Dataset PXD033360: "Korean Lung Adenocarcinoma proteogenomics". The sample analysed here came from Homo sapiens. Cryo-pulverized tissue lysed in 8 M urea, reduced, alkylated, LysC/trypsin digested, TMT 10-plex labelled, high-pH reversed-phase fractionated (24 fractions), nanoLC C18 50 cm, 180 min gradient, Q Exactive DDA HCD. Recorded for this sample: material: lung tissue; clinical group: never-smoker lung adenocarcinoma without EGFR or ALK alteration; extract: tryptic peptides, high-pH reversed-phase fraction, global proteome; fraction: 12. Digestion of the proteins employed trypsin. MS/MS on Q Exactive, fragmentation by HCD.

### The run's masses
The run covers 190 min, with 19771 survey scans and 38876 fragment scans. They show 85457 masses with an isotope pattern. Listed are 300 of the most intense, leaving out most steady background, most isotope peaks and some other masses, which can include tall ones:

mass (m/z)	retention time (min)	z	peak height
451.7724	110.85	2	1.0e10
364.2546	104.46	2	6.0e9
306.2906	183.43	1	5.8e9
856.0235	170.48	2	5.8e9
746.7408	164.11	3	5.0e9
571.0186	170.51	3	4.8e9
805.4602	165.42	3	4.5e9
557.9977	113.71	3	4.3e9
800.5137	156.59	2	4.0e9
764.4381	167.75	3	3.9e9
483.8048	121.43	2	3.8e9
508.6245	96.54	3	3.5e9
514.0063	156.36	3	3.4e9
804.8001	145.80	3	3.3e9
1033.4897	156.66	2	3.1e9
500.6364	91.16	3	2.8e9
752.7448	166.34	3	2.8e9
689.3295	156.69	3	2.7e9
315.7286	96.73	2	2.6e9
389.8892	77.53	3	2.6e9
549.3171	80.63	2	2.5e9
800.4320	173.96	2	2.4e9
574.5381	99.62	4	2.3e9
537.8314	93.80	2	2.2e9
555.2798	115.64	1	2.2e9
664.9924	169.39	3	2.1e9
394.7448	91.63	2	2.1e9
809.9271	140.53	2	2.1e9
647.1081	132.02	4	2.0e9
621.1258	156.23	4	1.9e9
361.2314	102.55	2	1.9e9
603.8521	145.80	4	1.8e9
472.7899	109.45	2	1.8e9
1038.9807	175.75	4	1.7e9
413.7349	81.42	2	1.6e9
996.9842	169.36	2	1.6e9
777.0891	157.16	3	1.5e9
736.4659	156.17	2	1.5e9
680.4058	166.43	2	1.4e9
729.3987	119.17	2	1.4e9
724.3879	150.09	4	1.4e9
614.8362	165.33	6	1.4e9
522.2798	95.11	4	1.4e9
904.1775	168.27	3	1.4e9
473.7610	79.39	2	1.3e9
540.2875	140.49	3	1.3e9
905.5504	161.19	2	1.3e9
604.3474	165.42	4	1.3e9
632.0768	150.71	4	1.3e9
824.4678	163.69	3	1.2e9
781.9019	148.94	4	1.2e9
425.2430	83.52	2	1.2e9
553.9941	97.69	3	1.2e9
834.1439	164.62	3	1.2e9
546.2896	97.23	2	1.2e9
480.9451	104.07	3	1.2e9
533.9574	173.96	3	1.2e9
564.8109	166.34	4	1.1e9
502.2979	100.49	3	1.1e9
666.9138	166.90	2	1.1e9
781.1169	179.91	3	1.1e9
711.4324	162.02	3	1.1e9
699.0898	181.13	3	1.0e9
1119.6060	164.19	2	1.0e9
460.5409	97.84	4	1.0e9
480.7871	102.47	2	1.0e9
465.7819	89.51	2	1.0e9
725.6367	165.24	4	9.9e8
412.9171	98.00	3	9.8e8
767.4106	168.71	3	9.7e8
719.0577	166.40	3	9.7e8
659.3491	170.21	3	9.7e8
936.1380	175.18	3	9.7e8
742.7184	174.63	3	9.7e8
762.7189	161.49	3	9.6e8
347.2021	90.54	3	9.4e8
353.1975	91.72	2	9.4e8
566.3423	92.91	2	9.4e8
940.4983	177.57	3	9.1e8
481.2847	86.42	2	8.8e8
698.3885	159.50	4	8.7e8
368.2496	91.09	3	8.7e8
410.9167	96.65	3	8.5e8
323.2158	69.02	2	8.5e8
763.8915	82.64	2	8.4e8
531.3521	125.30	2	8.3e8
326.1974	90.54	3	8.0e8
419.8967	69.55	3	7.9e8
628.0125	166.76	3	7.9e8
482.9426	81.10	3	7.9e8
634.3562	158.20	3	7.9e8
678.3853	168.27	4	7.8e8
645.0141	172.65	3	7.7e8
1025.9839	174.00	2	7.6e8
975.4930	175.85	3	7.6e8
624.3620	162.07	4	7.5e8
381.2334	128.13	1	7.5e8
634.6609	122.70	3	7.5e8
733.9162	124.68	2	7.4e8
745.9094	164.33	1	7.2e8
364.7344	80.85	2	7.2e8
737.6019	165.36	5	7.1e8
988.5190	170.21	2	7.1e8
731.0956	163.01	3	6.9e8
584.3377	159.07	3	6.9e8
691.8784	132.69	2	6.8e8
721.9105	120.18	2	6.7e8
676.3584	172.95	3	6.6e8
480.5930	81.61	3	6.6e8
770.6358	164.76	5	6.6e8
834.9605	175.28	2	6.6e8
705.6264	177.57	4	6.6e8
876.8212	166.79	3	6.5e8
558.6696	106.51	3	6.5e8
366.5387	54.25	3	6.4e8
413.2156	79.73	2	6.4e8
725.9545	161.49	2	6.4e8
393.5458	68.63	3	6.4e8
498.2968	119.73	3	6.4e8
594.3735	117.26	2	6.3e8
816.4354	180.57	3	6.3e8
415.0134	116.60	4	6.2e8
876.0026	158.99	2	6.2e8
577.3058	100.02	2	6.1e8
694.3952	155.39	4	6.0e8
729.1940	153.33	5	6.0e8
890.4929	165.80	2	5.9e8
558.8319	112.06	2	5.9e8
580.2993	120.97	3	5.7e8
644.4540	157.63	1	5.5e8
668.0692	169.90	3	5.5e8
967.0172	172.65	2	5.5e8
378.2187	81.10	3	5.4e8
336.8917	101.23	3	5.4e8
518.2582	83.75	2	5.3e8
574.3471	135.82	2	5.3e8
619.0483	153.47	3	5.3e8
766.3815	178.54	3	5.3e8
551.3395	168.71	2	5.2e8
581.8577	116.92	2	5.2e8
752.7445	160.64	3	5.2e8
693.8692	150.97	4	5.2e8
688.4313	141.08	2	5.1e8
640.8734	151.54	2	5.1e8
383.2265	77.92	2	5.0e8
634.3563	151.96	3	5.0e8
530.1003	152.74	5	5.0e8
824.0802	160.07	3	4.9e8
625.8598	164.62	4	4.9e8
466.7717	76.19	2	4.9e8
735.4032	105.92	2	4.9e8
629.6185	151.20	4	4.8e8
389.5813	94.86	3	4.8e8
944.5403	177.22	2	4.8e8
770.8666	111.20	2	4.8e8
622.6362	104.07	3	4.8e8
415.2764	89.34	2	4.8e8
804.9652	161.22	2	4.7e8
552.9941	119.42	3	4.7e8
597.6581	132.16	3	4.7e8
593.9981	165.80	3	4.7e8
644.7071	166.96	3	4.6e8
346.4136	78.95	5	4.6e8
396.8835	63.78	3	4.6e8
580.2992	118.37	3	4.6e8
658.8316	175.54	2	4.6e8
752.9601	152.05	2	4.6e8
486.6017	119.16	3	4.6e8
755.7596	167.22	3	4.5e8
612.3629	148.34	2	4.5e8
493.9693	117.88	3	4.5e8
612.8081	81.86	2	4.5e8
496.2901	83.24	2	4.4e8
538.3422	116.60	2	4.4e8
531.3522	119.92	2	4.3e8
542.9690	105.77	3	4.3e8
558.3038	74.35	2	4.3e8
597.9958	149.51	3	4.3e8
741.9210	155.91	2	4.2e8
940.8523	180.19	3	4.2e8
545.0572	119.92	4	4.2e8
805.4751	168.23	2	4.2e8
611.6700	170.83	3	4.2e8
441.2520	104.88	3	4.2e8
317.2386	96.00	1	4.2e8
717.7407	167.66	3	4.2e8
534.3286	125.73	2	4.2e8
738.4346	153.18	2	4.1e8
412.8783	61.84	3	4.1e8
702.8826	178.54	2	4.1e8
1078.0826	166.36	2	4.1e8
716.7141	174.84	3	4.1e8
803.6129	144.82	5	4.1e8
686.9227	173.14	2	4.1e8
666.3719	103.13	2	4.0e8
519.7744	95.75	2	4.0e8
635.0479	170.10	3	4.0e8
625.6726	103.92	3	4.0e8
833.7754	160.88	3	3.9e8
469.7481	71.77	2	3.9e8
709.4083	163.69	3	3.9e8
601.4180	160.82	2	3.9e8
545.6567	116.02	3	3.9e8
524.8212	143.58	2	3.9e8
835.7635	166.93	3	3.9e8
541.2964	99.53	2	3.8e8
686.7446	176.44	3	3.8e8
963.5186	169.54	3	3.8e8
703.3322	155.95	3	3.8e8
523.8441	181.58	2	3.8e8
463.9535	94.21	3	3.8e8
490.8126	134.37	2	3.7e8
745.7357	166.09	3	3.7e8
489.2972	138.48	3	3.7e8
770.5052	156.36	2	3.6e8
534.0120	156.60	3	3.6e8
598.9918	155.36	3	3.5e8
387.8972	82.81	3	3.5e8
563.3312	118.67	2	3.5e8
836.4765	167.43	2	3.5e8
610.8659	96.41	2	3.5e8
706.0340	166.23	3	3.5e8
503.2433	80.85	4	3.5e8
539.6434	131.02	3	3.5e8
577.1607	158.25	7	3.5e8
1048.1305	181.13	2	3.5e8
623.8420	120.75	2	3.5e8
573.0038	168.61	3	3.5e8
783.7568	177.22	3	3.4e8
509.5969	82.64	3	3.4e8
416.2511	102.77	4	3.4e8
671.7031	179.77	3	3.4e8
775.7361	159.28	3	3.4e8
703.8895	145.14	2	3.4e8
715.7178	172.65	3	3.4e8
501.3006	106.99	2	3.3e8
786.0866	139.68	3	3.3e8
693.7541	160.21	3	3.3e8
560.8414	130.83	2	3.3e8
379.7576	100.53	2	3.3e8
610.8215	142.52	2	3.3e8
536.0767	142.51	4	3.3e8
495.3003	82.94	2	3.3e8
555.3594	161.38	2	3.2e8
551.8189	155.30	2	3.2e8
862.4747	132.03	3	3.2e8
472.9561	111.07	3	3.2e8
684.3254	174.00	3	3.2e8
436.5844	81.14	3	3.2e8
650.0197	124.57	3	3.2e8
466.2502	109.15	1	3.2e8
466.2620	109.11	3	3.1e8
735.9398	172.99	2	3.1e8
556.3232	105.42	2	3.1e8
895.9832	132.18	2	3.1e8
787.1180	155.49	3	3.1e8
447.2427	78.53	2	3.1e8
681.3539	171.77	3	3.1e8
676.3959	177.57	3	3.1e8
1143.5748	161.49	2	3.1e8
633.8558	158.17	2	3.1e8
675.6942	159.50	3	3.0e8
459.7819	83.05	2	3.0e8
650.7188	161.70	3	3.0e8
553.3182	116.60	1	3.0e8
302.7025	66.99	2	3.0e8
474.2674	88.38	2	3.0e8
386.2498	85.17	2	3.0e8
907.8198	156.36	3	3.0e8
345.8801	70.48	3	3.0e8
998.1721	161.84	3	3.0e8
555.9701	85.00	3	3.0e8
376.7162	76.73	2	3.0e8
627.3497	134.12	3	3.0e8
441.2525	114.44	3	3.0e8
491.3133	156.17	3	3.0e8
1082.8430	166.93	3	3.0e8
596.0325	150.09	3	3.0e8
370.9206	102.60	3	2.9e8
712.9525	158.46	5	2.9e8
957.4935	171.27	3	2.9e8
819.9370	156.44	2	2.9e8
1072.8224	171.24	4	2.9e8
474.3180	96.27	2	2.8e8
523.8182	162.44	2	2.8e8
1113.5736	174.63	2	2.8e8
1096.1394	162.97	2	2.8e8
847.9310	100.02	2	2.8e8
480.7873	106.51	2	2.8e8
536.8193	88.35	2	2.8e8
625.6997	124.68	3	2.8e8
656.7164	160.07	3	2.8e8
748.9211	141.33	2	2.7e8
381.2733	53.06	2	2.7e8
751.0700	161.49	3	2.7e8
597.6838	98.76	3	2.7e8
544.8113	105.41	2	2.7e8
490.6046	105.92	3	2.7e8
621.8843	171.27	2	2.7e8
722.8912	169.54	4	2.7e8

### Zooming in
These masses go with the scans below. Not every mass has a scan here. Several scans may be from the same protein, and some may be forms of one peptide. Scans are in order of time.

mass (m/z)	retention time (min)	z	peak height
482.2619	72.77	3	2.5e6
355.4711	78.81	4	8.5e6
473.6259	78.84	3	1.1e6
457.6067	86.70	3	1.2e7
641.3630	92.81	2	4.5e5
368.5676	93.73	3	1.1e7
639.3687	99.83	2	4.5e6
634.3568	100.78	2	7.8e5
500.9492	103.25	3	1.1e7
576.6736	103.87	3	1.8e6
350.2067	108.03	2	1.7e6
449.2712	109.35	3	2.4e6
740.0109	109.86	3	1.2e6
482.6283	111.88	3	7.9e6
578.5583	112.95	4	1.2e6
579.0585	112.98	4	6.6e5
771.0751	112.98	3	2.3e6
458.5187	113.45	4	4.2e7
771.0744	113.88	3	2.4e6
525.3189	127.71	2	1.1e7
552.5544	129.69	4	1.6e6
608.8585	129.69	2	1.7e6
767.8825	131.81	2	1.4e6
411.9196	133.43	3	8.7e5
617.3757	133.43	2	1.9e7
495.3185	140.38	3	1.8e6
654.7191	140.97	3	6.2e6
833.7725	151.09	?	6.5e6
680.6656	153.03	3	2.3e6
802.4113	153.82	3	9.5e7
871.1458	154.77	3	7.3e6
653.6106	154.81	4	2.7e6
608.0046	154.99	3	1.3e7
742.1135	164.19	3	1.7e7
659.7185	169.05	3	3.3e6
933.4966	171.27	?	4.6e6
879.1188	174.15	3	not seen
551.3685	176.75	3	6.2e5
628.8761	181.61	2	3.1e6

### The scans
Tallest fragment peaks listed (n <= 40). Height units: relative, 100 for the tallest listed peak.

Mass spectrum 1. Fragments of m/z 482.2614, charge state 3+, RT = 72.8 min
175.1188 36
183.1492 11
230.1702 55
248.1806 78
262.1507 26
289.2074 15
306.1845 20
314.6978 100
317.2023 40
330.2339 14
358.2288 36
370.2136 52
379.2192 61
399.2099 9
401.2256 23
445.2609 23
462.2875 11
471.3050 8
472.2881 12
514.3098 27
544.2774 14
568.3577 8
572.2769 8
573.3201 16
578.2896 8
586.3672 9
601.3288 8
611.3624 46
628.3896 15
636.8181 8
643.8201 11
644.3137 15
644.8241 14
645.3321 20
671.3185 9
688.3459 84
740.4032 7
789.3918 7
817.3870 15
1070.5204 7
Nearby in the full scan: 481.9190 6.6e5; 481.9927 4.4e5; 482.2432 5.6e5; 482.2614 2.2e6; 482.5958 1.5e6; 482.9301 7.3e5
Peak labels:
- 175.1188: y1
- 230.1702: intact tag
- 262.1507: y2
- 306.1845: y5-NH3++
- 314.6978: y5++
- 330.2339: a1
- 358.2288: b1
- 370.2136: y6-H2O++
- 379.2192: y6++
- 401.2256: y3-NH3
- 445.2609: b2
- 514.3098: y4-NH3
- 544.2774: y9++
- 573.3201: b3
- 611.3624: y5-NH3
- 628.3896: y5
- 671.3185: b4-NH3
- 688.3459: b4
- 740.4032: y6-NH3
- 789.3918: a5
- 817.3870: b5
- 1070.5204: y9-NH3
Best match: (tmt)-QSQDEPLRSR, probability 99%
Source protein: TAR DNA-binding protein 43 (TARDBP, Q13148)

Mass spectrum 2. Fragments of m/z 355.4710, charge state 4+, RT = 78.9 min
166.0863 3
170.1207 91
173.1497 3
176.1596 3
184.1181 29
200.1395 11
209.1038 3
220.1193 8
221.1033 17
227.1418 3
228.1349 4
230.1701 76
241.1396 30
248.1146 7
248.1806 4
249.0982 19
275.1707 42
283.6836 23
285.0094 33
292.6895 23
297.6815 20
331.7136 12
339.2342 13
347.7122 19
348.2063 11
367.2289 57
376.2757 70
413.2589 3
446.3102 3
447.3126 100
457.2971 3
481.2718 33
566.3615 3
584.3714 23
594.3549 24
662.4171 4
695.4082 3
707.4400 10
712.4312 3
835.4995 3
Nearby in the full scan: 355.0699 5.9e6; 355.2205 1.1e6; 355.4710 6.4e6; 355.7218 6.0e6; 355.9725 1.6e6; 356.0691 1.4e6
Peak labels:
- 184.1181: b1++
- 200.1395: internal NL-CO
- 209.1038: internal HA
- 228.1349: internal NL
- 230.1701: intact tag
- 241.1396: b2++
- 292.6895: y3++
- 297.6815: b3++
- 339.2342: a1
- 348.2063: y4-NH3++
- 367.2289: b1
- 376.2757: y1
- 413.2589: y5++
- 447.3126: y2
- 481.2718: b2
- 566.3615: a3
- 584.3714: y3
- 594.3549: b3
- 695.4082: y4-NH3
- 707.4400: b4
- 712.4312: y4
- 835.4995: b5
Best match: (tmt)-HNLIQHAK(tmt), probability 99%
Source protein: Uncharacterized protein C3orf38 (C3orf38, Q5JPI3)

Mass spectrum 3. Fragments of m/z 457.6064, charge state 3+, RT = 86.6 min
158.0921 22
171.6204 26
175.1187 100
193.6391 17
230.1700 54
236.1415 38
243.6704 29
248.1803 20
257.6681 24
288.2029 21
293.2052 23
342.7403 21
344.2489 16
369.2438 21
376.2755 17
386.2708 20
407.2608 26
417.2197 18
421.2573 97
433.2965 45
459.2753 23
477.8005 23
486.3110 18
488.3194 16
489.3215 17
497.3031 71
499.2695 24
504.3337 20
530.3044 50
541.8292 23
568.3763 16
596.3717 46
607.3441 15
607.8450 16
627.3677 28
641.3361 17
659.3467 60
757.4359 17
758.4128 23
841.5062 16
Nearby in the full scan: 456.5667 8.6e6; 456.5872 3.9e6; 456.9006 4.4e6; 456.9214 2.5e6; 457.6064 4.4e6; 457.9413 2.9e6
Peak labels:
- 158.0921: y1-NH3
- 175.1187: y1
- 193.6391: b1++
- 230.1700: intact tag
- 257.6681: b2++
- 386.2708: b1
- 417.2197: y3
- 421.2573: b5++
- 477.8005: b6++
- 497.3031: b2-NH3
- 530.3044: y4
- 541.8292: b7++
- 596.3717: b3-NH3
- 641.3361: y5-H2O
- 659.3467: y5
- 758.4128: y6
- 841.5062: b5
Best match: (tmt)-RQVVELQNR, probability 99%
Source protein: Protein Hook homolog 3 (HOOK3, Q86VS8)

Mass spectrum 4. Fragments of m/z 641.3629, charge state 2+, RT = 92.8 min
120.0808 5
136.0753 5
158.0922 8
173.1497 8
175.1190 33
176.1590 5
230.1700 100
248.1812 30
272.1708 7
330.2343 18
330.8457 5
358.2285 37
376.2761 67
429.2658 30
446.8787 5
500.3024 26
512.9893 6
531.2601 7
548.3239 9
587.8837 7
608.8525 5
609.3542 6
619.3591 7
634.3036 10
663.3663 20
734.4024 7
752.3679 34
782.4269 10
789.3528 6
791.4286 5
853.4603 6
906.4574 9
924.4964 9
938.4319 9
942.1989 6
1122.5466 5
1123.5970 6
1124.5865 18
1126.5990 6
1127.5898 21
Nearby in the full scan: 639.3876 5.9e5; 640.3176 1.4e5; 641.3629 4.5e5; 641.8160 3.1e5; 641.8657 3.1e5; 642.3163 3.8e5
Peak labels:
- 136.0753: immonium Y
- 230.1700: intact tag
- 330.2343: a1
- 358.2285: b1
- 376.2761: y1
- 429.2658: b2
- 500.3024: b3
- 548.3239: y3
- 619.3591: y4
- 663.3663: b4
- 734.4024: b5
- 782.4269: y5
- 791.4286: b6
- 853.4603: y6
- 906.4574: b7
- 924.4964: y7
Best match: (tmt)-QAAYAGDK(tmt), probability 99%
Source protein: Spectrin beta chain, non-erythrocytic 1 (SPTBN1, Q01082)

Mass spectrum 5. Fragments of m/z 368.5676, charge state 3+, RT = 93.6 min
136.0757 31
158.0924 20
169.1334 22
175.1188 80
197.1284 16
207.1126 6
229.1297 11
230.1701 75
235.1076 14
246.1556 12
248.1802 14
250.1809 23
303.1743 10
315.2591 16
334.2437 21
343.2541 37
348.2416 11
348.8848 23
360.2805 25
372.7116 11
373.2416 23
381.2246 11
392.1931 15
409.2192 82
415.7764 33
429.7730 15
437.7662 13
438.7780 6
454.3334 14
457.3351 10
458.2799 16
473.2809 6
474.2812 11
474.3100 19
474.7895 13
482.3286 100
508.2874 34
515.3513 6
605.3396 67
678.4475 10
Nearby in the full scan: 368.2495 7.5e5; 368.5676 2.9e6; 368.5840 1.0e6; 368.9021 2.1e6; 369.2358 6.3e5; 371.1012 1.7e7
Peak labels:
- 136.0757: immonium Y
- 158.0924: y1-NH3
- 169.1334: internal PV-CO
- 175.1188: y1
- 197.1284: internal PV
- 207.1126: internal YA-CO
- 229.1297: y2-NH3
- 230.1701: intact tag
- 235.1076: internal YA
- 246.1556: y2
- 250.1809: b2++
- 303.1743: y5++
- 315.2591: a1
- 343.2541: b1
- 348.2416: b4++
- 372.7116: y6-NH3++
- 381.2246: y6++
- 392.1931: y3-NH3
- 409.2192: y3
- 429.7730: b5++
- 482.3286: b2-NH3
- 508.2874: y4
- 605.3396: y5
- 678.4475: b4-NH3
Best match: (tmt)-LRPVYAR, probability 99%
Source protein: Exosome complex component MTR3 (EXOSC6, Q5RKV6)

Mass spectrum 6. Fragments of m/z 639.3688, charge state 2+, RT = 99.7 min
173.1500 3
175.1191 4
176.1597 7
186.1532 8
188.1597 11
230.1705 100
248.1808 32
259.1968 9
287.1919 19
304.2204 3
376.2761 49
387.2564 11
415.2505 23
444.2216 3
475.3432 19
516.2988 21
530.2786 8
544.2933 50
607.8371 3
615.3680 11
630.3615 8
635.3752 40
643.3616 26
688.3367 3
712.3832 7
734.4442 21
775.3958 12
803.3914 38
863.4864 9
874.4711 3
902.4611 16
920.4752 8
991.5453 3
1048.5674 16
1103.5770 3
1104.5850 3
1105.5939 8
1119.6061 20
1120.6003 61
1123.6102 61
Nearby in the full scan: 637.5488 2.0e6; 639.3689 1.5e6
Peak labels:
- 230.1705: intact tag
- 259.1968: a1
- 287.1919: b1
- 376.2761: y1
- 387.2564: a2
- 415.2505: b2
- 475.3432: y2
- 516.2988: a3
- 544.2933: b3
- 615.3680: a4
- 630.3615: parent-H2O++
- 635.3752: y3
- 643.3616: b4
- 734.4442: y4
- 775.3958: a5
- 803.3914: b5
- 863.4864: y5
- 874.4711: a6
- 902.4611: b6
- 991.5453: y6
Best match: (tmt)-GQEVC(cam)VK(tmt), probability 99%
Source protein: Eukaryotic translation initiation factor 5B (EIF5B, O60841)

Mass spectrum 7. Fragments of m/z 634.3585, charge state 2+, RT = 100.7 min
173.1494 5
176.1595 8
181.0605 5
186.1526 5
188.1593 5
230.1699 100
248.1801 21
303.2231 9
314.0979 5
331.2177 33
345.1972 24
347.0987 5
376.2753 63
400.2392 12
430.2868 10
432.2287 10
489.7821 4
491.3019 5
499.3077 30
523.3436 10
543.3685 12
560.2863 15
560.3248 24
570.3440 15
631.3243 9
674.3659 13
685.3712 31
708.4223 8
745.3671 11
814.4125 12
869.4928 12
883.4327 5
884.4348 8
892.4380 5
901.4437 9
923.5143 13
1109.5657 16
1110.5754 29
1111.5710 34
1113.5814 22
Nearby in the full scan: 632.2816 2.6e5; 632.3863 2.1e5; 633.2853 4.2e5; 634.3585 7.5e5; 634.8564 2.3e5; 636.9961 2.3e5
Peak labels:
- 230.1699: intact tag
- 345.1972: b1
- 376.2753: y1
- 432.2287: b2
- 523.3436: y2
- 560.2863: b3
- 631.3243: b4
- 708.4223: y4
- 745.3671: b5
- 892.4380: b6
- 923.5143: y6
Best match: (tmt)-DSQANFK(tmt), probability 99%
Source protein: Probable JmjC domain-containing histone demethylation protein 2C (JMJD1C, Q15652)

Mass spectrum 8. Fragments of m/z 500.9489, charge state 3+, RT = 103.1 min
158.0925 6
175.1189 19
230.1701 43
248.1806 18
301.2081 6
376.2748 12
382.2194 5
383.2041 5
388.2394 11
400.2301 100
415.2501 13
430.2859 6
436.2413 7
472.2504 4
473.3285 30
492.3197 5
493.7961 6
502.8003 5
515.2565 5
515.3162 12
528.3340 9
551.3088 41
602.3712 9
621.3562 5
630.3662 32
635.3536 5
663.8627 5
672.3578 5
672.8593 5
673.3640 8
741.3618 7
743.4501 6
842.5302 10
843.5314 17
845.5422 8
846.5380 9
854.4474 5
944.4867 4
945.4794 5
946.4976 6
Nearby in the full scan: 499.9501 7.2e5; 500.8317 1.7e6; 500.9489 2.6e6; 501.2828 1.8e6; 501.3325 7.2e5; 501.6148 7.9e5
Peak labels:
- 158.0925: y1-NH3
- 175.1189: y1
- 230.1701: intact tag
- 382.2194: y4-H2O
- 383.2041: y4-NH3
- 388.2394: b2
- 400.2301: y4
- 436.2413: y8++
- 472.2504: internal LSRD
- 473.3285: a3
- 493.7961: b7++
- 515.2565: y5
- 551.3088: b8++
- 602.3712: a4
- 630.3662: b4
- 635.3536: b10++
- 663.8627: b11++
- 741.3618: y7-NH3
- 743.4501: b5
- 854.4474: y8-NH3
Best match: (tmt)-TGLELSRDPAGR, probability 99%
Source protein: Phospholipid transfer protein (PLTP, P55058)

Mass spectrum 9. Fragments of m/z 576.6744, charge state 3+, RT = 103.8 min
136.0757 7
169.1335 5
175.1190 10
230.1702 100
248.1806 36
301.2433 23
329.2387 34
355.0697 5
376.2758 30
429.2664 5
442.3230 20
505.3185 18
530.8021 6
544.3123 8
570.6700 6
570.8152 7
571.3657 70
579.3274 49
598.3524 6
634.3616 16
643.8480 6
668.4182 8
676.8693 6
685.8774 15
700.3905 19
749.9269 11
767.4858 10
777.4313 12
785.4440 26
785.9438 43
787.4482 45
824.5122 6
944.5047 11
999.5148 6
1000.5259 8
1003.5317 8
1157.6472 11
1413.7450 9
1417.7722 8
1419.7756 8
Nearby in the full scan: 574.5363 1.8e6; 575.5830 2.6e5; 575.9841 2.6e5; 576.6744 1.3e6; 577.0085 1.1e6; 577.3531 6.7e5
Peak labels:
- 230.1702: intact tag
- 301.2433: a1
- 329.2387: b1
- 376.2758: y1
- 442.3230: b2
- 505.3185: y2
- 530.8021: y7++
- 570.6700: parent-H2O+++
- 570.8152: y8-NH3++
- 571.3657: b3
- 579.3274: y8++
- 634.3616: y3
- 643.8480: y9++
- 668.4182: b4
- 676.8693: b10++
- 700.3905: y10++
- 767.4858: b5
- 824.5122: b6
- 944.5047: y6-NH3
- 1157.6472: y8
Best match: (tmt)-VIEPVGNREEK(tmt), probability 99%
Source protein: Phosphatidylinositol 4,5-bisphosphate 3-kinase catalytic subunit alpha isoform (PIK3CA, P42336)

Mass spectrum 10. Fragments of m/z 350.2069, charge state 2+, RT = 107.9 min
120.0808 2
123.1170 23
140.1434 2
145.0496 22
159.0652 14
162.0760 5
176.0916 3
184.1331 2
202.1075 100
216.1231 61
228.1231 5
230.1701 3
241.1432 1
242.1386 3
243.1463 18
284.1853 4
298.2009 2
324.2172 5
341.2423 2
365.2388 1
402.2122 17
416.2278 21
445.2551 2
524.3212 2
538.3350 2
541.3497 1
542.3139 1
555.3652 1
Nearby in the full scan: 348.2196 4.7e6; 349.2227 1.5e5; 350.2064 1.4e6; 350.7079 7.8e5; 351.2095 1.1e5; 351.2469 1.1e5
Peak labels: none
Best match: no reliable match

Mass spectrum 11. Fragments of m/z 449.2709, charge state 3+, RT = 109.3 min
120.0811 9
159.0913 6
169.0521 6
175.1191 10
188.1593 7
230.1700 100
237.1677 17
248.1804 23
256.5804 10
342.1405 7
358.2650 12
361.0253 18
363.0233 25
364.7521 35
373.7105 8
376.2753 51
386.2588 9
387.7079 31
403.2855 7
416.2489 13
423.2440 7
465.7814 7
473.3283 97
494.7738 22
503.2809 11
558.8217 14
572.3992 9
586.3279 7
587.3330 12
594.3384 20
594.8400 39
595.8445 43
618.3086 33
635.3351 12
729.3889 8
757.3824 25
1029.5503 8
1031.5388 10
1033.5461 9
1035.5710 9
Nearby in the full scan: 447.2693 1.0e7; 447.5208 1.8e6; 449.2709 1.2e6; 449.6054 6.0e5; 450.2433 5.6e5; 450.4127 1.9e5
Peak labels:
- 159.0913: immonium W
- 230.1700: intact tag
- 237.1677: y2++
- 358.2650: y1-H2O
- 364.7521: y4++
- 376.2753: y1
- 387.7079: b4++
- 416.2489: b1
- 465.7814: y6++
- 473.3283: y2
- 503.2809: b2
- 572.3992: y3
- 618.3086: b3
- 757.3824: b4-NH3
Best match: (tmt)-WSDRVPK(tmt), probability 99%
Source protein: Seizure 6-like protein 2 (SEZ6L2, Q6UXD5)

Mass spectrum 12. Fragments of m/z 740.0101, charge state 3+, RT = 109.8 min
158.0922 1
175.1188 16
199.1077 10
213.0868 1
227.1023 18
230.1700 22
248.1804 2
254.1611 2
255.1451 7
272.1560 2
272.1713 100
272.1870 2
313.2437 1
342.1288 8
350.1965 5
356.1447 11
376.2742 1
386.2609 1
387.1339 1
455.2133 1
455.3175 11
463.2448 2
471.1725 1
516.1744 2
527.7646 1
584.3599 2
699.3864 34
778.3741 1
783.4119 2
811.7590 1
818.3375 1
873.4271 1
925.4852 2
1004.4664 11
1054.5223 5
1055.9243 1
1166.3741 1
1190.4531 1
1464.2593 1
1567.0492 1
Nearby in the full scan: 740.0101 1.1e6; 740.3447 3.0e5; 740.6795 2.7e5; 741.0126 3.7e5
Peak labels:
- 158.0922: y1-NH3
- 175.1188: y1
- 199.1077: internal PE-CO
- 213.0868: internal DP
- 227.1023: internal PE
- 230.1700: intact tag
- 254.1611: y2-H2O
- 255.1451: y2-NH3
- 272.1713: y2
- 342.1288: internal PED
- 350.1965: b4++
- 356.1447: internal PEE
- 387.1339: internal EC(cam)P
- 455.2133: internal PEEV
- 455.3175: b2
- 463.2448: b6++
- 471.1725: internal EDPE
- 516.1744: internal PEEC(cam)
- 527.7646: b7++
- 584.3599: b3
- 699.3864: b4
- 778.3741: y6
- 925.4852: b6
- 1004.4664: y8
- 1054.5223: b7
Best match: K(tmt)PEDPEEC(cam)PEEVYDPR, probability 70% / (tmt)-KPEDPEEC(cam)PEEVYDPR, probability 25%
The fragments leave the site open.
Source protein: PSME3-interacting protein (PSME3IP1, Q9GZU8)

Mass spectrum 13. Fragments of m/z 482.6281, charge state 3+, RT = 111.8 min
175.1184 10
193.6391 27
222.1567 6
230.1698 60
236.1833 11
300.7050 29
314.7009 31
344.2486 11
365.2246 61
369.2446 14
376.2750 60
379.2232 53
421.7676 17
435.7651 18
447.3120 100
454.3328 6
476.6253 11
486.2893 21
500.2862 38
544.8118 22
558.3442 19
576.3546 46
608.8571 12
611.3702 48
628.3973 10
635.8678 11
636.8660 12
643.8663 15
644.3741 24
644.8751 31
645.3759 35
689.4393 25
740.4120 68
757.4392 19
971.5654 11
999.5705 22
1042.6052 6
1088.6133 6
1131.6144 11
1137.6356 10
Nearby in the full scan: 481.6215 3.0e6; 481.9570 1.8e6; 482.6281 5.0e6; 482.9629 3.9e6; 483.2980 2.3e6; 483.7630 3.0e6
Peak labels:
- 193.6391: b1++
- 230.1698: intact tag
- 314.7009: b3++
- 376.2750: y1
- 379.2232: b4++
- 435.7651: b5++
- 447.3120: y2
- 476.6253: parent-H2O+++
- 500.2862: b6++
- 558.3442: y3-H2O
- 576.3546: y3
- 611.3702: b3-NH3
- 628.3973: b3
- 689.4393: y4
- 740.4120: b4-NH3
- 757.4392: b4
- 971.5654: a6
- 999.5705: b6
- 1042.6052: y7-H2O
Best match: (tmt)-RLEELEAK(tmt), probability 99%
Source protein: Eukaryotic translation initiation factor 5B (EIF5B, O60841)

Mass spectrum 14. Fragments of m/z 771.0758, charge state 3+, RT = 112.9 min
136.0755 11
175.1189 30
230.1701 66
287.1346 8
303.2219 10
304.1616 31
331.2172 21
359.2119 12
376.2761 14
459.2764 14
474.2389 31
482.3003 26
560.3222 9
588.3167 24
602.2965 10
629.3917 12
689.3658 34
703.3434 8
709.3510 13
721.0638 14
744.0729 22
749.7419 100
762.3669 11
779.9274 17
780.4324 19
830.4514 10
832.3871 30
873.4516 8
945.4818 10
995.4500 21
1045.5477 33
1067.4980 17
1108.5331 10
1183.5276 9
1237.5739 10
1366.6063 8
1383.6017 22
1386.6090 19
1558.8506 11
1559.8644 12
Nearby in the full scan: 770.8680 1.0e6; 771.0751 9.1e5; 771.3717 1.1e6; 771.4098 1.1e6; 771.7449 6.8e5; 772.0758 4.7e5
Peak labels:
- 230.1701: intact tag
- 287.1346: internal SAQ
- 303.2219: a1
- 331.2172: b1
- 376.2761: y1
- 459.2764: b2
- 482.3003: y6++
- 560.3222: a3
- 588.3167: b3
- 629.3917: y3-NH3
- 689.3658: b4
- 749.7419: parent-CH4SO+++
- 873.4516: b6
- 1558.8506: y12-CH4SO
- 1559.8644: y12-CH4SO 13C
Best match: (tmt)-TQETPSAQM(ox)EGFLNRK(tmt), probability 90%
Source protein: Spectrin beta chain, non-erythrocytic 1 (SPTBN1, Q01082)
Probable co-eluting peptide: (tmt)-EDQTEYLEER/2 at m/z 770.87, with y1 175.1189, y2 304.1616, b2 474.2389, b3 602.2965, b4 703.3434, y5 709.3510, b5 832.3871, b6 995.4500, y8 1067.4980, b7 1108.5331, b8 1237.5739

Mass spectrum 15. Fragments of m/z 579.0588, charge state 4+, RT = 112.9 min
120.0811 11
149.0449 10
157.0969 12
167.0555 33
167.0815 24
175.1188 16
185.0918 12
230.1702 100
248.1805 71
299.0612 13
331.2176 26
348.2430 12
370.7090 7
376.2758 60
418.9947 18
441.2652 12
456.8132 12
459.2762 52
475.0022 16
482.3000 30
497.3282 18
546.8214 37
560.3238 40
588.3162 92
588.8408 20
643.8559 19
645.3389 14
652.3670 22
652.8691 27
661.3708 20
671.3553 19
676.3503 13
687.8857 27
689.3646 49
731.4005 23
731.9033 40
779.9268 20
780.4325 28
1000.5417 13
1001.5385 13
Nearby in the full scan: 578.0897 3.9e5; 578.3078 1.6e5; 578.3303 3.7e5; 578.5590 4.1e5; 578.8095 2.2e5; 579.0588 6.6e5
Peak labels:
- 120.0811: immonium F
- 230.1702: intact tag
- 331.2176: b1
- 376.2758: y1
- 441.2652: b2-H2O
- 459.2762: b2
- 482.3000: y6++
- 546.8214: y7++
- 560.3238: a3
- 588.3162: b3
- 661.3708: a4
- 671.3553: b4-H2O
- 689.3646: b4
Best match: (tmt)-TQETPSAQM(ox)EGFLNRK(tmt) isolated at M+2, probability 80% / (tmt)-TQETP(ox)SAQMEGFLNRK(tmt) isolated at M+2, probability 10%
The fragments leave the site open.
Source protein: Spectrin beta chain, non-erythrocytic 1 (SPTBN1, Q01082)

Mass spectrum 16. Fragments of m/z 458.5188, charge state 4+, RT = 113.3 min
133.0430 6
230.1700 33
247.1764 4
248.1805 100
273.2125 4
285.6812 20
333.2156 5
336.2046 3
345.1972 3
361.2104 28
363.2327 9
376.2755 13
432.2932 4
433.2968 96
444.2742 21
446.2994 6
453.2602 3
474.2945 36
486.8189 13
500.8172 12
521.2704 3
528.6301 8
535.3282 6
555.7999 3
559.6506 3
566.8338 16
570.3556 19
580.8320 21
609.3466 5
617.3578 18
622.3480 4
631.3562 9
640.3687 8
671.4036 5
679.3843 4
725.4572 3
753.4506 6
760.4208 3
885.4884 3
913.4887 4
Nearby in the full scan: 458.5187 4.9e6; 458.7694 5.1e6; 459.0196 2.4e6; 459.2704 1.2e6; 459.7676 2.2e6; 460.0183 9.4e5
Peak labels:
- 230.1700: intact tag
- 285.6812: b3++
- 336.2046: b4++
- 376.2755: y1
- 433.2968: y2
- 570.3556: b3
- 671.4036: b4
- 679.3843: y11++
Best match: (tmt)-RSPTESVNTPVGK(tmt) isolated at M+1, probability 50% / none of these, probability 50%
Source protein: MAP kinase-activating death domain protein (MADD, Q8WXG6), if the peptide is right

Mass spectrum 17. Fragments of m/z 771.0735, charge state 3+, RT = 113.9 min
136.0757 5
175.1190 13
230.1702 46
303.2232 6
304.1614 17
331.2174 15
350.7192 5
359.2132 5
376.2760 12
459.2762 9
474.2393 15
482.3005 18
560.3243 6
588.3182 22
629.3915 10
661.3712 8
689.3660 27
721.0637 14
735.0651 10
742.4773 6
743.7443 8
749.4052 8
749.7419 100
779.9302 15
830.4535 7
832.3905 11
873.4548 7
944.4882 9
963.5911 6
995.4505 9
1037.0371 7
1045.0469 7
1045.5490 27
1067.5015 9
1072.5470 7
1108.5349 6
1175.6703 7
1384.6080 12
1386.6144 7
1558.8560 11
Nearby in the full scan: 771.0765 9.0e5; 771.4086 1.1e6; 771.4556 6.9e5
Same precursor as scan 14. Shared peaks include scan 14's b1, b2, b3, b4, b6, y1 and y6++.
Peak labels:
- 230.1702: intact tag
- 303.2232: a1
- 331.2174: b1
- 376.2760: y1
- 459.2762: b2
- 482.3005: y6++
- 560.3243: a3
- 588.3182: b3
- 629.3915: y3-NH3
- 661.3712: a4
- 689.3660: b4
- 742.4773: y4-NH3
- 749.7419: parent-CH4SO+++
- 873.4548: b6
- 944.4882: b7
- 963.5911: y6
- 1072.5470: b8
- 1175.6703: y8-CH4SO
- 1558.8560: y12-CH4SO
Best match: (tmt)-TQETPSAQM(ox)EGFLNRK(tmt), probability 99%
Source protein: Spectrin beta chain, non-erythrocytic 1 (SPTBN1, Q01082)

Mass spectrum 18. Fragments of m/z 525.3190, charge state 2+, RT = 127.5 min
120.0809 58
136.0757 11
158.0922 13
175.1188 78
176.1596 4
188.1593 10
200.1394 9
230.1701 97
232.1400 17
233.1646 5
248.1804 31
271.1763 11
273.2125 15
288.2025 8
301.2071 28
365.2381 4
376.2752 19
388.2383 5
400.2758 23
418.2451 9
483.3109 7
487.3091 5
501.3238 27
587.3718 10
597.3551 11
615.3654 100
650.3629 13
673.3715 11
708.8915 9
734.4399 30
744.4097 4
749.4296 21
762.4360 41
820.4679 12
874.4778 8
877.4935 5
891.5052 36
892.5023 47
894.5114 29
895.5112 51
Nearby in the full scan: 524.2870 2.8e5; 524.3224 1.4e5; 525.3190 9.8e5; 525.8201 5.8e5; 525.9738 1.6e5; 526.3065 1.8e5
Peak labels:
- 120.0809: immonium F
- 158.0922: y1-NH3
- 175.1188: y1
- 230.1701: intact tag
- 271.1763: y2-NH3
- 273.2125: a1
- 288.2025: y2
- 301.2071: b1
- 400.2758: b2
- 418.2451: y3-NH3
- 483.3109: b3-H2O
- 501.3238: b3
- 587.3718: a4
- 597.3551: b4-H2O
- 615.3654: b4
- 650.3629: y5
- 734.4399: a5
- 749.4296: y6
- 762.4360: b5
Best match: (tmt)-AVTNFIR, probability 99%
Source protein: Mast cell carboxypeptidase A (CPA3, P15088)

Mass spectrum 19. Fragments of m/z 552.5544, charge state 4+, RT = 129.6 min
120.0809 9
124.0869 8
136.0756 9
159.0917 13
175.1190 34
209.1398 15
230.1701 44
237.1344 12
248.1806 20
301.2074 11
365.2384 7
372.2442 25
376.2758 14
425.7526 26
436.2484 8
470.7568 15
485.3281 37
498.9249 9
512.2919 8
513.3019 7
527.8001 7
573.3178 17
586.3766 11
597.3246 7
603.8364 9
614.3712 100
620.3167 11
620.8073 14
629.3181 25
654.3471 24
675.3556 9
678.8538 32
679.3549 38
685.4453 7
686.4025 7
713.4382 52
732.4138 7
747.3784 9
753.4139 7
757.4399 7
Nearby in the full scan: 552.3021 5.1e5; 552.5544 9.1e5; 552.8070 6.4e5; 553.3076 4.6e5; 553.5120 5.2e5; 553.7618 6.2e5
Peak labels:
- 159.0917: immonium W
- 175.1190: y1
- 209.1398: internal VH-CO
- 230.1701: intact tag
- 237.1344: internal VH
- 301.2074: b1
- 372.2442: b2
- 425.7526: b6++
- 436.2484: y7++
- 485.3281: b3
- 586.3766: a4
- 597.3246: y4-NH3
- 603.8364: b9++
- 614.3712: b4
- 620.3167: y10-H2O++
- 620.8073: y10-NH3++
- 629.3181: y10++
- 654.3471: y5-NH3
- 678.8538: y11++
- 679.3549: y11++ 13C
- 685.4453: a5
- 713.4382: b5
- 747.3784: y12++
- 753.4139: y6-NH3
Best match: (tmt)-AALEVHVQEETVGPWRR isolated at M+1, probability 99%
Source protein: Protein mono-ADP-ribosyltransferase PARP10 (PARP10, Q53GL7)

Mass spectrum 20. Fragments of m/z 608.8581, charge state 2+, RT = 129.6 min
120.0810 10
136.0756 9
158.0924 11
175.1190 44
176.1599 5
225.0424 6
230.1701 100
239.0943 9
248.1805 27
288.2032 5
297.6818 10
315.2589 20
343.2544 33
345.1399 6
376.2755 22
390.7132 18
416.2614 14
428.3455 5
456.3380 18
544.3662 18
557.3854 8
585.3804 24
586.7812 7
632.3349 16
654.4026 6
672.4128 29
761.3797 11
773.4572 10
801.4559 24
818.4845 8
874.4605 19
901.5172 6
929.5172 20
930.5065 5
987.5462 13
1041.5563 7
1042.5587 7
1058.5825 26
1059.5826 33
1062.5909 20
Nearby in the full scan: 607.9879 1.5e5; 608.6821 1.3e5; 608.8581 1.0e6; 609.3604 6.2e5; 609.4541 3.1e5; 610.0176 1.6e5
Peak labels:
- 158.0924: y1-NH3
- 175.1190: y1
- 230.1701: intact tag
- 288.2032: y2
- 315.2589: a1
- 343.2544: b1
- 345.1399: internal SEQ
- 416.2614: y3
- 428.3455: a2
- 456.3380: b2
- 557.3854: a3
- 585.3804: b3
- 632.3349: y5
- 654.4026: b4-H2O
- 672.4128: b4
- 761.3797: y6
- 773.4572: a5
- 801.4559: b5
- 874.4605: y7
- 901.5172: a6
- 929.5172: b6
Best match: (tmt)-LLESEQLR, probability 99%
Source protein: MAP kinase-activating death domain protein (MADD, Q8WXG6)

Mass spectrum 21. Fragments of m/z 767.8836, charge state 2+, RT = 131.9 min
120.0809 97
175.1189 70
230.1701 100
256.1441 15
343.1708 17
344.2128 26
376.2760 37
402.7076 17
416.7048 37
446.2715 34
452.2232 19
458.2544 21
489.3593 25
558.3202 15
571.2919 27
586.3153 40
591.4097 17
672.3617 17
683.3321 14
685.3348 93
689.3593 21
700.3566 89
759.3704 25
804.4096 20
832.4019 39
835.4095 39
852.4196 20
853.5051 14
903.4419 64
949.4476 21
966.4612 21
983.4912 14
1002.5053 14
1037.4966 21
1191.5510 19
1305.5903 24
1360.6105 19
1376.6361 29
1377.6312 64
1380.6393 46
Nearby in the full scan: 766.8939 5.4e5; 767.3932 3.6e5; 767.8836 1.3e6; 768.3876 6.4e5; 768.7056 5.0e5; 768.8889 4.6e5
Peak labels:
- 120.0809: immonium F
- 175.1189: y1
- 230.1701: intact tag
- 344.2128: b1
- 458.2544: b2
- 558.3202: a3
- 586.3153: b3
- 672.3617: a4
- 683.3321: b4-NH3
- 700.3566: b4
- 759.3704: parent-NH3++
- 835.4095: y6
- 949.4476: y7
- 966.4612: b6-NH3
- 983.4912: b6
- 1191.5510: y9
Best match: (tmt)-NNQNPWTFER, probability 99%
Source protein: Large ribosomal subunit protein uL16m (MRPL16, Q9NX20)

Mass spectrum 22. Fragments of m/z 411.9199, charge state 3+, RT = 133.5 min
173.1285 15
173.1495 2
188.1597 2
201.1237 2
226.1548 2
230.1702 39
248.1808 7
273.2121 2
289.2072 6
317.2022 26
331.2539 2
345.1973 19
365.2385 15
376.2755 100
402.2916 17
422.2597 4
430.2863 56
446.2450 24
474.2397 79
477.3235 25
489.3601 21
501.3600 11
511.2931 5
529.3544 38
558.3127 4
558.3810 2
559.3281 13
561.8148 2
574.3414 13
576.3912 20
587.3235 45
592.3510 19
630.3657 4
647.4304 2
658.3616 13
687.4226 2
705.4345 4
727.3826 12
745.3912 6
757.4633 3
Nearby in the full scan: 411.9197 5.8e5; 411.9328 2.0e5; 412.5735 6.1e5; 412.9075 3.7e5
Peak labels:
- 173.1285: internal SL-CO
- 201.1237: internal SL
- 230.1702: intact tag
- 317.2022: a1
- 345.1973: b1
- 376.2755: y1
- 446.2450: a2
- 474.2397: b2
- 489.3601: y2
- 558.3810: y3-H2O
- 559.3281: a3
- 576.3912: y3
- 587.3235: b3
- 630.3657: a4
- 647.4304: y4
- 658.3616: b4
- 727.3826: b5-H2O
- 745.3912: b5
Best match: (tmt)-DELASLK(tmt), probability 99%
Source protein: Liprin-beta-1 (PPFIBP1, Q86W92)

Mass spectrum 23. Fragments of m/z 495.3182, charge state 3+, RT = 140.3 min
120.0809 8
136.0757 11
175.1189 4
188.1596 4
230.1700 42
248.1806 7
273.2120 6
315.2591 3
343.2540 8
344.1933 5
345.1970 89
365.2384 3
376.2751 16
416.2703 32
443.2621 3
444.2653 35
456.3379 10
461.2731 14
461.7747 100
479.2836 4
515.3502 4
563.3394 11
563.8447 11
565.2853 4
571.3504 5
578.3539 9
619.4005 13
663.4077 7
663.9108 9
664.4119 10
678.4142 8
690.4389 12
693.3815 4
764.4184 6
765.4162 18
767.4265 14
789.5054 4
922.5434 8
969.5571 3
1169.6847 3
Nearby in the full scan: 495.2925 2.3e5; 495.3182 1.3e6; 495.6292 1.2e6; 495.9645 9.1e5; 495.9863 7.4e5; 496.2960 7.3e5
Peak labels:
- 136.0757: immonium Y
- 230.1700: intact tag
- 315.2591: a1
- 343.2540: b1
- 376.2751: y1
- 456.3379: b2
- 515.3502: y2-NH3
- 571.3504: y7++
- 619.4005: b3
- 678.4142: y3-NH3
- 690.4389: b4
- 789.5054: b5
Best match: (tmt)-LLYAVYRK(tmt), probability 99%
Source protein: Prolyl endopeptidase FAP (FAP, Q12884)

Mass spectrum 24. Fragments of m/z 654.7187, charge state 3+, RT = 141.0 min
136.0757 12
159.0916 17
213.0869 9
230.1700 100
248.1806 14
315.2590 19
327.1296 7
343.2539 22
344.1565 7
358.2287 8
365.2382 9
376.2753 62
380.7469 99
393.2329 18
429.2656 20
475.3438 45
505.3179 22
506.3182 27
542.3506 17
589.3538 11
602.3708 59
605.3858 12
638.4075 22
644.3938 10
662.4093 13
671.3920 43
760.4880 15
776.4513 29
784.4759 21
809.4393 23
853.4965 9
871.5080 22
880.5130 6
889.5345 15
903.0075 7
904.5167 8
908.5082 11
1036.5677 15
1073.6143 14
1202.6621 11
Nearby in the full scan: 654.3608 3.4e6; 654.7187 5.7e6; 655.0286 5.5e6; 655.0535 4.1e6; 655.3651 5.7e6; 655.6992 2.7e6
Peak labels:
- 136.0757: immonium Y
- 230.1700: intact tag
- 315.2590: a1
- 343.2539: b1
- 376.2753: y1
- 380.7469: y4++
- 505.3179: y2
- 506.3182: b2
- 605.3858: b3
- 644.3938: b4-H2O
- 662.4093: b4
- 760.4880: y4
- 776.4513: b5
- 889.5345: b6
- 1073.6143: y7
- 1202.6621: b9
Best match: (tmt)-IYVGNLPTDVREK(tmt), probability 99%
Source protein: Serine/arginine-rich splicing factor 9 (SRSF9, Q13242)
Probable co-eluting peptide: (tmt)-QAIELSPDNQYVK(tmt)/3 at m/z 655.03, with b2 429.2656, y2 475.3438, b3 542.3506, y3 638.4075, b4 671.3920, b5 784.4759, b6 871.5080, y5 880.5130

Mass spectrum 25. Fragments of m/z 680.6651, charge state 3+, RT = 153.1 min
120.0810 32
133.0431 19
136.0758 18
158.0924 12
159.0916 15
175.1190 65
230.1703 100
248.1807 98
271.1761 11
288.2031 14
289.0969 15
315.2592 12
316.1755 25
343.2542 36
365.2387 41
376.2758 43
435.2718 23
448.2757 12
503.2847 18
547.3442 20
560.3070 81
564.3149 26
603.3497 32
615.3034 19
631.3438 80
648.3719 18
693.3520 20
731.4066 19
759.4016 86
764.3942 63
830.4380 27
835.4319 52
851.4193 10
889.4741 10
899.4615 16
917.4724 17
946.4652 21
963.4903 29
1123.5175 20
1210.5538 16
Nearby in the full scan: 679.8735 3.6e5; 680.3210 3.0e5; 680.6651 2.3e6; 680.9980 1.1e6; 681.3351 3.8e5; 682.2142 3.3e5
Peak labels:
- 120.0810: immonium F
- 133.0431: immonium C(cam)
- 158.0924: y1-NH3
- 175.1190: y1
- 230.1703: intact tag
- 271.1761: y2-NH3
- 288.2031: y2
- 289.0969: internal C(cam)Q
- 315.2592: a1
- 343.2542: b1
- 435.2718: y3
- 503.2847: b2
- 560.3070: b3
- 564.3149: y4
- 603.3497: a4
- 631.3438: b4
- 693.3520: y5
- 731.4066: a5
- 759.4016: b5
- 764.3942: y6
- 830.4380: b6
- 835.4319: y7
- 889.4741: a7
- 899.4615: b7-H2O
- 917.4724: b7
- 946.4652: y8-NH3
- 963.4903: y8
- 1123.5175: y9
- 1210.5538: y10
Best match: (tmt)-LC(cam)GAQASC(cam)QAAEEFLR, probability 99%
Source protein: Protein mono-ADP-ribosyltransferase PARP10 (PARP10, Q53GL7)

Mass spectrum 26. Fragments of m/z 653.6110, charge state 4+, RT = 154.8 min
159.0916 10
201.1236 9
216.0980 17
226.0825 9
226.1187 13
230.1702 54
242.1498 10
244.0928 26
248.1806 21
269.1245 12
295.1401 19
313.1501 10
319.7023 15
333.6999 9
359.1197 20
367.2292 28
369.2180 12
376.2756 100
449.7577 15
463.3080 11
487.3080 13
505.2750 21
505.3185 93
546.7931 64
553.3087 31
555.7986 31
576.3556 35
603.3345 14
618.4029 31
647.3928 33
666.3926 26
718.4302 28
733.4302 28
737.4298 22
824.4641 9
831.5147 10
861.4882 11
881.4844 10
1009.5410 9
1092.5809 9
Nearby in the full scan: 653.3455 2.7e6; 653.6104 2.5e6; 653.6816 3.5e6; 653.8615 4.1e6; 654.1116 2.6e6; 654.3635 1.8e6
Peak labels:
- 159.0916: immonium W
- 216.0980: internal SQ
- 230.1702: intact tag
- 242.1498: internal LQ
- 244.0928: internal QD
- 333.6999: b3++
- 367.2292: b1
- 369.2180: b4++
- 376.2756: y1
- 487.3080: y2-H2O
- 505.2750: b7++
- 505.3185: y2
- 546.7931: b8-H2O++
- 553.3087: b2
- 555.7986: b8++
- 603.3345: b9-H2O++
- 618.4029: y3
- 666.3926: b3
- 733.4302: y4
- 737.4298: b4
- 824.4641: b5
- 861.4882: y5
- 881.4844: b6
- 1009.5410: b7
- 1092.5809: b8-H2O
Best match: (tmt)-HWIASGQTLLQASQQDLEK(tmt), probability 99%
Source protein: Liprin-beta-1 (PPFIBP1, Q86W92)

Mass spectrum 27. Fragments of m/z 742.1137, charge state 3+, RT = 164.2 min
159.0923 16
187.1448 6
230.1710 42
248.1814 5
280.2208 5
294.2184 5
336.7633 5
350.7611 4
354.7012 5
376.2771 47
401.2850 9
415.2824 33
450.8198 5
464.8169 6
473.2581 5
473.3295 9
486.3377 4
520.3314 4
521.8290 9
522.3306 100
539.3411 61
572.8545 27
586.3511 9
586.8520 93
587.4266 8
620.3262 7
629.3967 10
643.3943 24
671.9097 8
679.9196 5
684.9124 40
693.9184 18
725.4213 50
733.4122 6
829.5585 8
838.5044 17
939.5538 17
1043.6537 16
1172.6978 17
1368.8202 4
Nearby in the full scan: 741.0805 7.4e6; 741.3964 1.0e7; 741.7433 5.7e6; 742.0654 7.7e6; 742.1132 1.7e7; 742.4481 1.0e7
Peak labels:
- 159.0923: immonium W
- 230.1710: intact tag
- 294.2184: b1++
- 350.7611: b2++
- 354.7012: y3-NH3++
- 376.2771: y1
- 415.2824: b3++
- 464.8169: b4++
- 522.3306: b5++
- 539.3411: y2
- 586.8520: b6++
- 587.4266: b1
- 643.3943: b7++
- 684.9124: b8-H2O++
- 693.9184: b8++
- 725.4213: y3
- 829.5585: b3
- 838.5044: y4
- 939.5538: y5
- 1043.6537: b5
- 1172.6978: b6
- 1368.8202: b8-H2O
Best match: (tmt)-K(tmt)LEVDEITLWYK(tmt), probability 99%
Source protein: Prolyl endopeptidase FAP (FAP, Q12884)

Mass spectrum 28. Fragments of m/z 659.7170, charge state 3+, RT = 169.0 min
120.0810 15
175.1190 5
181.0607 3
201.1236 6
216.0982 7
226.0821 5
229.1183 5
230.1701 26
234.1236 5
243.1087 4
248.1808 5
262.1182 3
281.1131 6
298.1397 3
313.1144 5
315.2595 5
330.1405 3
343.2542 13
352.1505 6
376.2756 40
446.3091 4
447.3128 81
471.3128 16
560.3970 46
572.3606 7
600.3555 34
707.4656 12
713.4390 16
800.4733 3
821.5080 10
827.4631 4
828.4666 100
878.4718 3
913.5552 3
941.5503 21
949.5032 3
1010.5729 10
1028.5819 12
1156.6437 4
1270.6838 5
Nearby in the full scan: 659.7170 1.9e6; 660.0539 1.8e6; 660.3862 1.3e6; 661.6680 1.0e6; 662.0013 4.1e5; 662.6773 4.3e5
Peak labels:
- 120.0810: immonium F
- 201.1236: internal LS
- 216.0982: internal SQ
- 229.1183: internal LD
- 230.1701: intact tag
- 234.1236: internal NF-CO
- 243.1087: internal QN
- 262.1182: internal NF
- 315.2595: a1
- 330.1405: internal SQN
- 343.2542: b1
- 376.2756: y1
- 447.3128: y2
- 471.3128: b2
- 560.3970: y3
- 572.3606: a3
- 600.3555: b3
- 707.4656: y4
- 713.4390: b4
- 800.4733: a5
- 821.5080: y5
- 828.4666: b5
- 913.5552: a6
- 941.5503: b6
- 1010.5729: b7-H2O
- 1028.5819: b7
- 1156.6437: b8
- 1270.6838: b9
Best match: (tmt)-LQELDLSQNFLAK(tmt), probability 99%
Source protein: Toll-like receptor 7 (TLR7, Q9NYK1)

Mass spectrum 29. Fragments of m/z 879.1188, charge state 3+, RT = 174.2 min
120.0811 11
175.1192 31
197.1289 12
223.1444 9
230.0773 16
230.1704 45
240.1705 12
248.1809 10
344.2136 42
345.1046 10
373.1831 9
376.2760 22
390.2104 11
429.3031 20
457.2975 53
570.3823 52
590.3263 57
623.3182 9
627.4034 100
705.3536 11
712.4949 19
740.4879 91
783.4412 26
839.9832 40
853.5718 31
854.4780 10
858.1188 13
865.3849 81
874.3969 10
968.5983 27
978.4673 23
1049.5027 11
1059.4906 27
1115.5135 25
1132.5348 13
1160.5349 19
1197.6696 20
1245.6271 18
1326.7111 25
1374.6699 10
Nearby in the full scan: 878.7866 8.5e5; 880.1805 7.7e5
Peak labels:
- 175.1192: y1
- 230.0773: internal DN
- 230.1704: intact tag
- 344.2136: b1
- 345.1046: internal DND
- 373.1831: y3-NH3
- 390.2104: y3
- 429.3031: a2
- 457.2975: b2
- 570.3823: b3
- 590.3263: y5
- 627.4034: b4
- 705.3536: y6
- 712.4949: a5
- 740.4879: b5
- 853.5718: b6
- 865.3849: y7
- 968.5983: b7
- 978.4673: y8
- 1049.5027: y9
- 1197.6696: b9
- 1245.6271: y11-CH4SO
- 1326.7111: b10
- 1374.6699: y12-CH4SO
Best match: (tmt)-NLLGLLDNDEIM(ox)ALC(cam)DTVTNR, probability 90%
Source protein: Uncharacterized protein C3orf38 (C3orf38, Q5JPI3)

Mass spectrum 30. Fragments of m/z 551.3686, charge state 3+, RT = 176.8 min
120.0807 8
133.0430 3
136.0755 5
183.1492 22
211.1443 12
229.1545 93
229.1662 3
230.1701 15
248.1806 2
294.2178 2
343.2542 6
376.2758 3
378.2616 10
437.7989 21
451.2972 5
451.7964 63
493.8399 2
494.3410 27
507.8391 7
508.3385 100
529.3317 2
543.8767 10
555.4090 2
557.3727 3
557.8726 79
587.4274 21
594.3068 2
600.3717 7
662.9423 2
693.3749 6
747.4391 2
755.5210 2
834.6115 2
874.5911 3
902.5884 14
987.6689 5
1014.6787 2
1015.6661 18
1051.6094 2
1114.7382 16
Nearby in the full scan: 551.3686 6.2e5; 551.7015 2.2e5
Peak labels:
- 120.0807: immonium F
- 211.1443: y2-H2O
- 229.1545: y2
- 230.1701: intact tag
- 294.2178: b1++
- 378.2616: b3++
- 451.7964: b4++
- 508.3385: b5++
- 557.8726: b6++
- 587.4274: b1
- 662.9423: b8++
- 755.5210: b3
- 874.5911: a4
- 902.5884: b4
- 987.6689: a5
- 1015.6661: b5
- 1114.7382: b6
Best match: (tmt)-K(tmt)PAFLVPIVPL, probability 99%
Source protein: Plasminogen receptor (KT) (PLGRKT, Q9HBL7)

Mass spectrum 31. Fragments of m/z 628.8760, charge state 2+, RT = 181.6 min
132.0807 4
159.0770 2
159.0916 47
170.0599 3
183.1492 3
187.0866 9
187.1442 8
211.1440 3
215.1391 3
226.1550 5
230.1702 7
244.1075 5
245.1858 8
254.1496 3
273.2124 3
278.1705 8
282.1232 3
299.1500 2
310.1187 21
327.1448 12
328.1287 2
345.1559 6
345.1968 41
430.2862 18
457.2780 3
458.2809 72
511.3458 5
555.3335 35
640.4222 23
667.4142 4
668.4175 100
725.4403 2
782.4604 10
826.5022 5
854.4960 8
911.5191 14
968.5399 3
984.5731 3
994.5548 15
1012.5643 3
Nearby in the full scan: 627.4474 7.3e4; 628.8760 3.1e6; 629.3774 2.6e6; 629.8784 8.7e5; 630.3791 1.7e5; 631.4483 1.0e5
Peak labels:
- 159.0770: internal GT
- 159.0916: immonium W
- 183.1492: internal IP-CO
- 187.1442: internal TL-CO
- 211.1440: internal IP
- 215.1391: internal TL
- 230.1702: intact tag
- 244.1075: internal WG
- 245.1858: y2
- 327.1448: internal WGT-H2O
- 345.1559: internal WGT
- 345.1968: b1
- 430.2862: a2
- 458.2809: b2
- 555.3335: b3
- 640.4222: a4
- 668.4175: b4
- 826.5022: a5
- 854.4960: b5
- 911.5191: b6
- 984.5731: a7
- 994.5548: b7-H2O
- 1012.5643: b7
Best match: (tmt)-DIPIWGTLI, probability 99%
Source protein: Lysophosphatidylcholine acyltransferase 1 (LPCAT1, Q8NF37)

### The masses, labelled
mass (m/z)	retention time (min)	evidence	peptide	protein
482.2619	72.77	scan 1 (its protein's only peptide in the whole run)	(tmt)-QSQDEPLRSR	TARDBP (rests on one peptide)
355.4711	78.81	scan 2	(tmt)-HNLIQHAK(tmt)	C3orf38
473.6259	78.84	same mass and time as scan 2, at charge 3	(tmt)-HNLIQHAK(tmt)	C3orf38
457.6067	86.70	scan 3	(tmt)-RQVVELQNR	HOOK3
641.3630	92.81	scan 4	(tmt)-QAAYAGDK(tmt)	SPTBN1
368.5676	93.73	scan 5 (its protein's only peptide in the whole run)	(tmt)-LRPVYAR	EXOSC6 (rests on one peptide)
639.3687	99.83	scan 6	(tmt)-GQEVC(cam)VK(tmt)	EIF5B
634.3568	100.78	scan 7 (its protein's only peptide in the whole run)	(tmt)-DSQANFK(tmt)	JMJD1C (rests on one peptide)
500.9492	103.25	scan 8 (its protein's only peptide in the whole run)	(tmt)-TGLELSRDPAGR	PLTP (rests on one peptide)
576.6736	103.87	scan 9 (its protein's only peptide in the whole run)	(tmt)-VIEPVGNREEK(tmt)	PIK3CA (rests on one peptide)
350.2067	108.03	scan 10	unknown	-
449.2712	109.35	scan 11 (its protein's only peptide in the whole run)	(tmt)-WSDRVPK(tmt)	SEZ6L2 (rests on one peptide)
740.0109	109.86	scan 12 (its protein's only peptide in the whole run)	K(tmt)PEDPEEC(cam)PEEVYDPR (site uncertain)	PSME3IP1 (rests on one peptide)
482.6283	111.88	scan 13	(tmt)-RLEELEAK(tmt)	EIF5B
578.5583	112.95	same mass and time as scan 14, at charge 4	(tmt)-TQETPSAQM(ox)EGFLNRK(tmt)	SPTBN1
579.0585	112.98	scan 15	(tmt)-TQETPSAQM(ox)EGFLNRK(tmt) isolated at M+2 (site uncertain)	SPTBN1
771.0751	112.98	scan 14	(tmt)-TQETPSAQM(ox)EGFLNRK(tmt)	SPTBN1
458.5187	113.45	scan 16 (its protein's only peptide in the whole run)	(tmt)-RSPTESVNTPVGK(tmt) isolated at M+1 (only a guess)	MADD, if the peptide is right (rests on one peptide)
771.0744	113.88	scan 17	(tmt)-TQETPSAQM(ox)EGFLNRK(tmt)	SPTBN1
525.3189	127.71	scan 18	(tmt)-AVTNFIR	CPA3
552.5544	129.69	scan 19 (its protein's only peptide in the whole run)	(tmt)-AALEVHVQEETVGPWRR isolated at M+1	PARP10 (rests on one peptide)
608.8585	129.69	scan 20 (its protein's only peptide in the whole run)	(tmt)-LLESEQLR	MADD (rests on one peptide)
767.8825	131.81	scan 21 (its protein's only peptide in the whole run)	(tmt)-NNQNPWTFER	MRPL16 (rests on one peptide)
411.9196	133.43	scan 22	(tmt)-DELASLK(tmt)	PPFIBP1
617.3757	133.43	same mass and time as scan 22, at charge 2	(tmt)-DELASLK(tmt)	PPFIBP1
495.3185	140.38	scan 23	(tmt)-LLYAVYRK(tmt)	FAP
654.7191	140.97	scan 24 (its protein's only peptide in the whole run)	(tmt)-IYVGNLPTDVREK(tmt)	SRSF9 (rests on one peptide)
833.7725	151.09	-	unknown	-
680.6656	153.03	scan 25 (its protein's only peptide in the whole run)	(tmt)-LC(cam)GAQASC(cam)QAAEEFLR	PARP10 (rests on one peptide)
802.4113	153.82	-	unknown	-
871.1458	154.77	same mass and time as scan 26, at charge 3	(tmt)-HWIASGQTLLQASQQDLEK(tmt)	PPFIBP1
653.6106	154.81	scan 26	(tmt)-HWIASGQTLLQASQQDLEK(tmt)	PPFIBP1
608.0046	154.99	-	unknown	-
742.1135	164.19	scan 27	(tmt)-K(tmt)LEVDEITLWYK(tmt)	FAP
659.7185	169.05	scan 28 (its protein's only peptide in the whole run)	(tmt)-LQELDLSQNFLAK(tmt)	TLR7 (rests on one peptide)
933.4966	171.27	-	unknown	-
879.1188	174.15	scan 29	(tmt)-NLLGLLDNDEIM(ox)ALC(cam)DTVTNR	C3orf38
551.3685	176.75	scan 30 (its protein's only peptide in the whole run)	(tmt)-K(tmt)PAFLVPIVPL	PLGRKT (rests on one peptide)
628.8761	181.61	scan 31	(tmt)-DIPIWGTLI	LPCAT1

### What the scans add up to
- Scans 2 and 29: 2 peptides of Uncharacterized protein C3orf38 (C3orf38, Q5JPI3). These scans cover residues 16-36 and 89-96 of its 329 residues.
- Scans 4, 14, 15 and 17: 2 peptides of Spectrin beta chain, non-erythrocytic 1 (SPTBN1, Q01082). These scans cover residues 1871-1878 and 2192-2207 of its 2364 residues.
- Scans 6 and 13: 2 peptides of Eukaryotic translation initiation factor 5B (EIF5B, O60841). These scans cover residues 368-375 and 1154-1160 of its 1220 residues.
- Scans 19 and 25: 2 peptides of Protein mono-ADP-ribosyltransferase PARP10 (PARP10, Q53GL7). These scans cover residues 487-502 and 728-744 of its 1025 residues.
- Scans 22 and 26: 2 peptides of Liprin-beta-1 (PPFIBP1, Q86W92). These scans cover residues 264-270 and 670-688 of its 1011 residues.
- Scans 23 and 27: 2 peptides of Prolyl endopeptidase FAP (FAP, Q12884). These scans cover residues 510-521 and 584-591 of its 760 residues.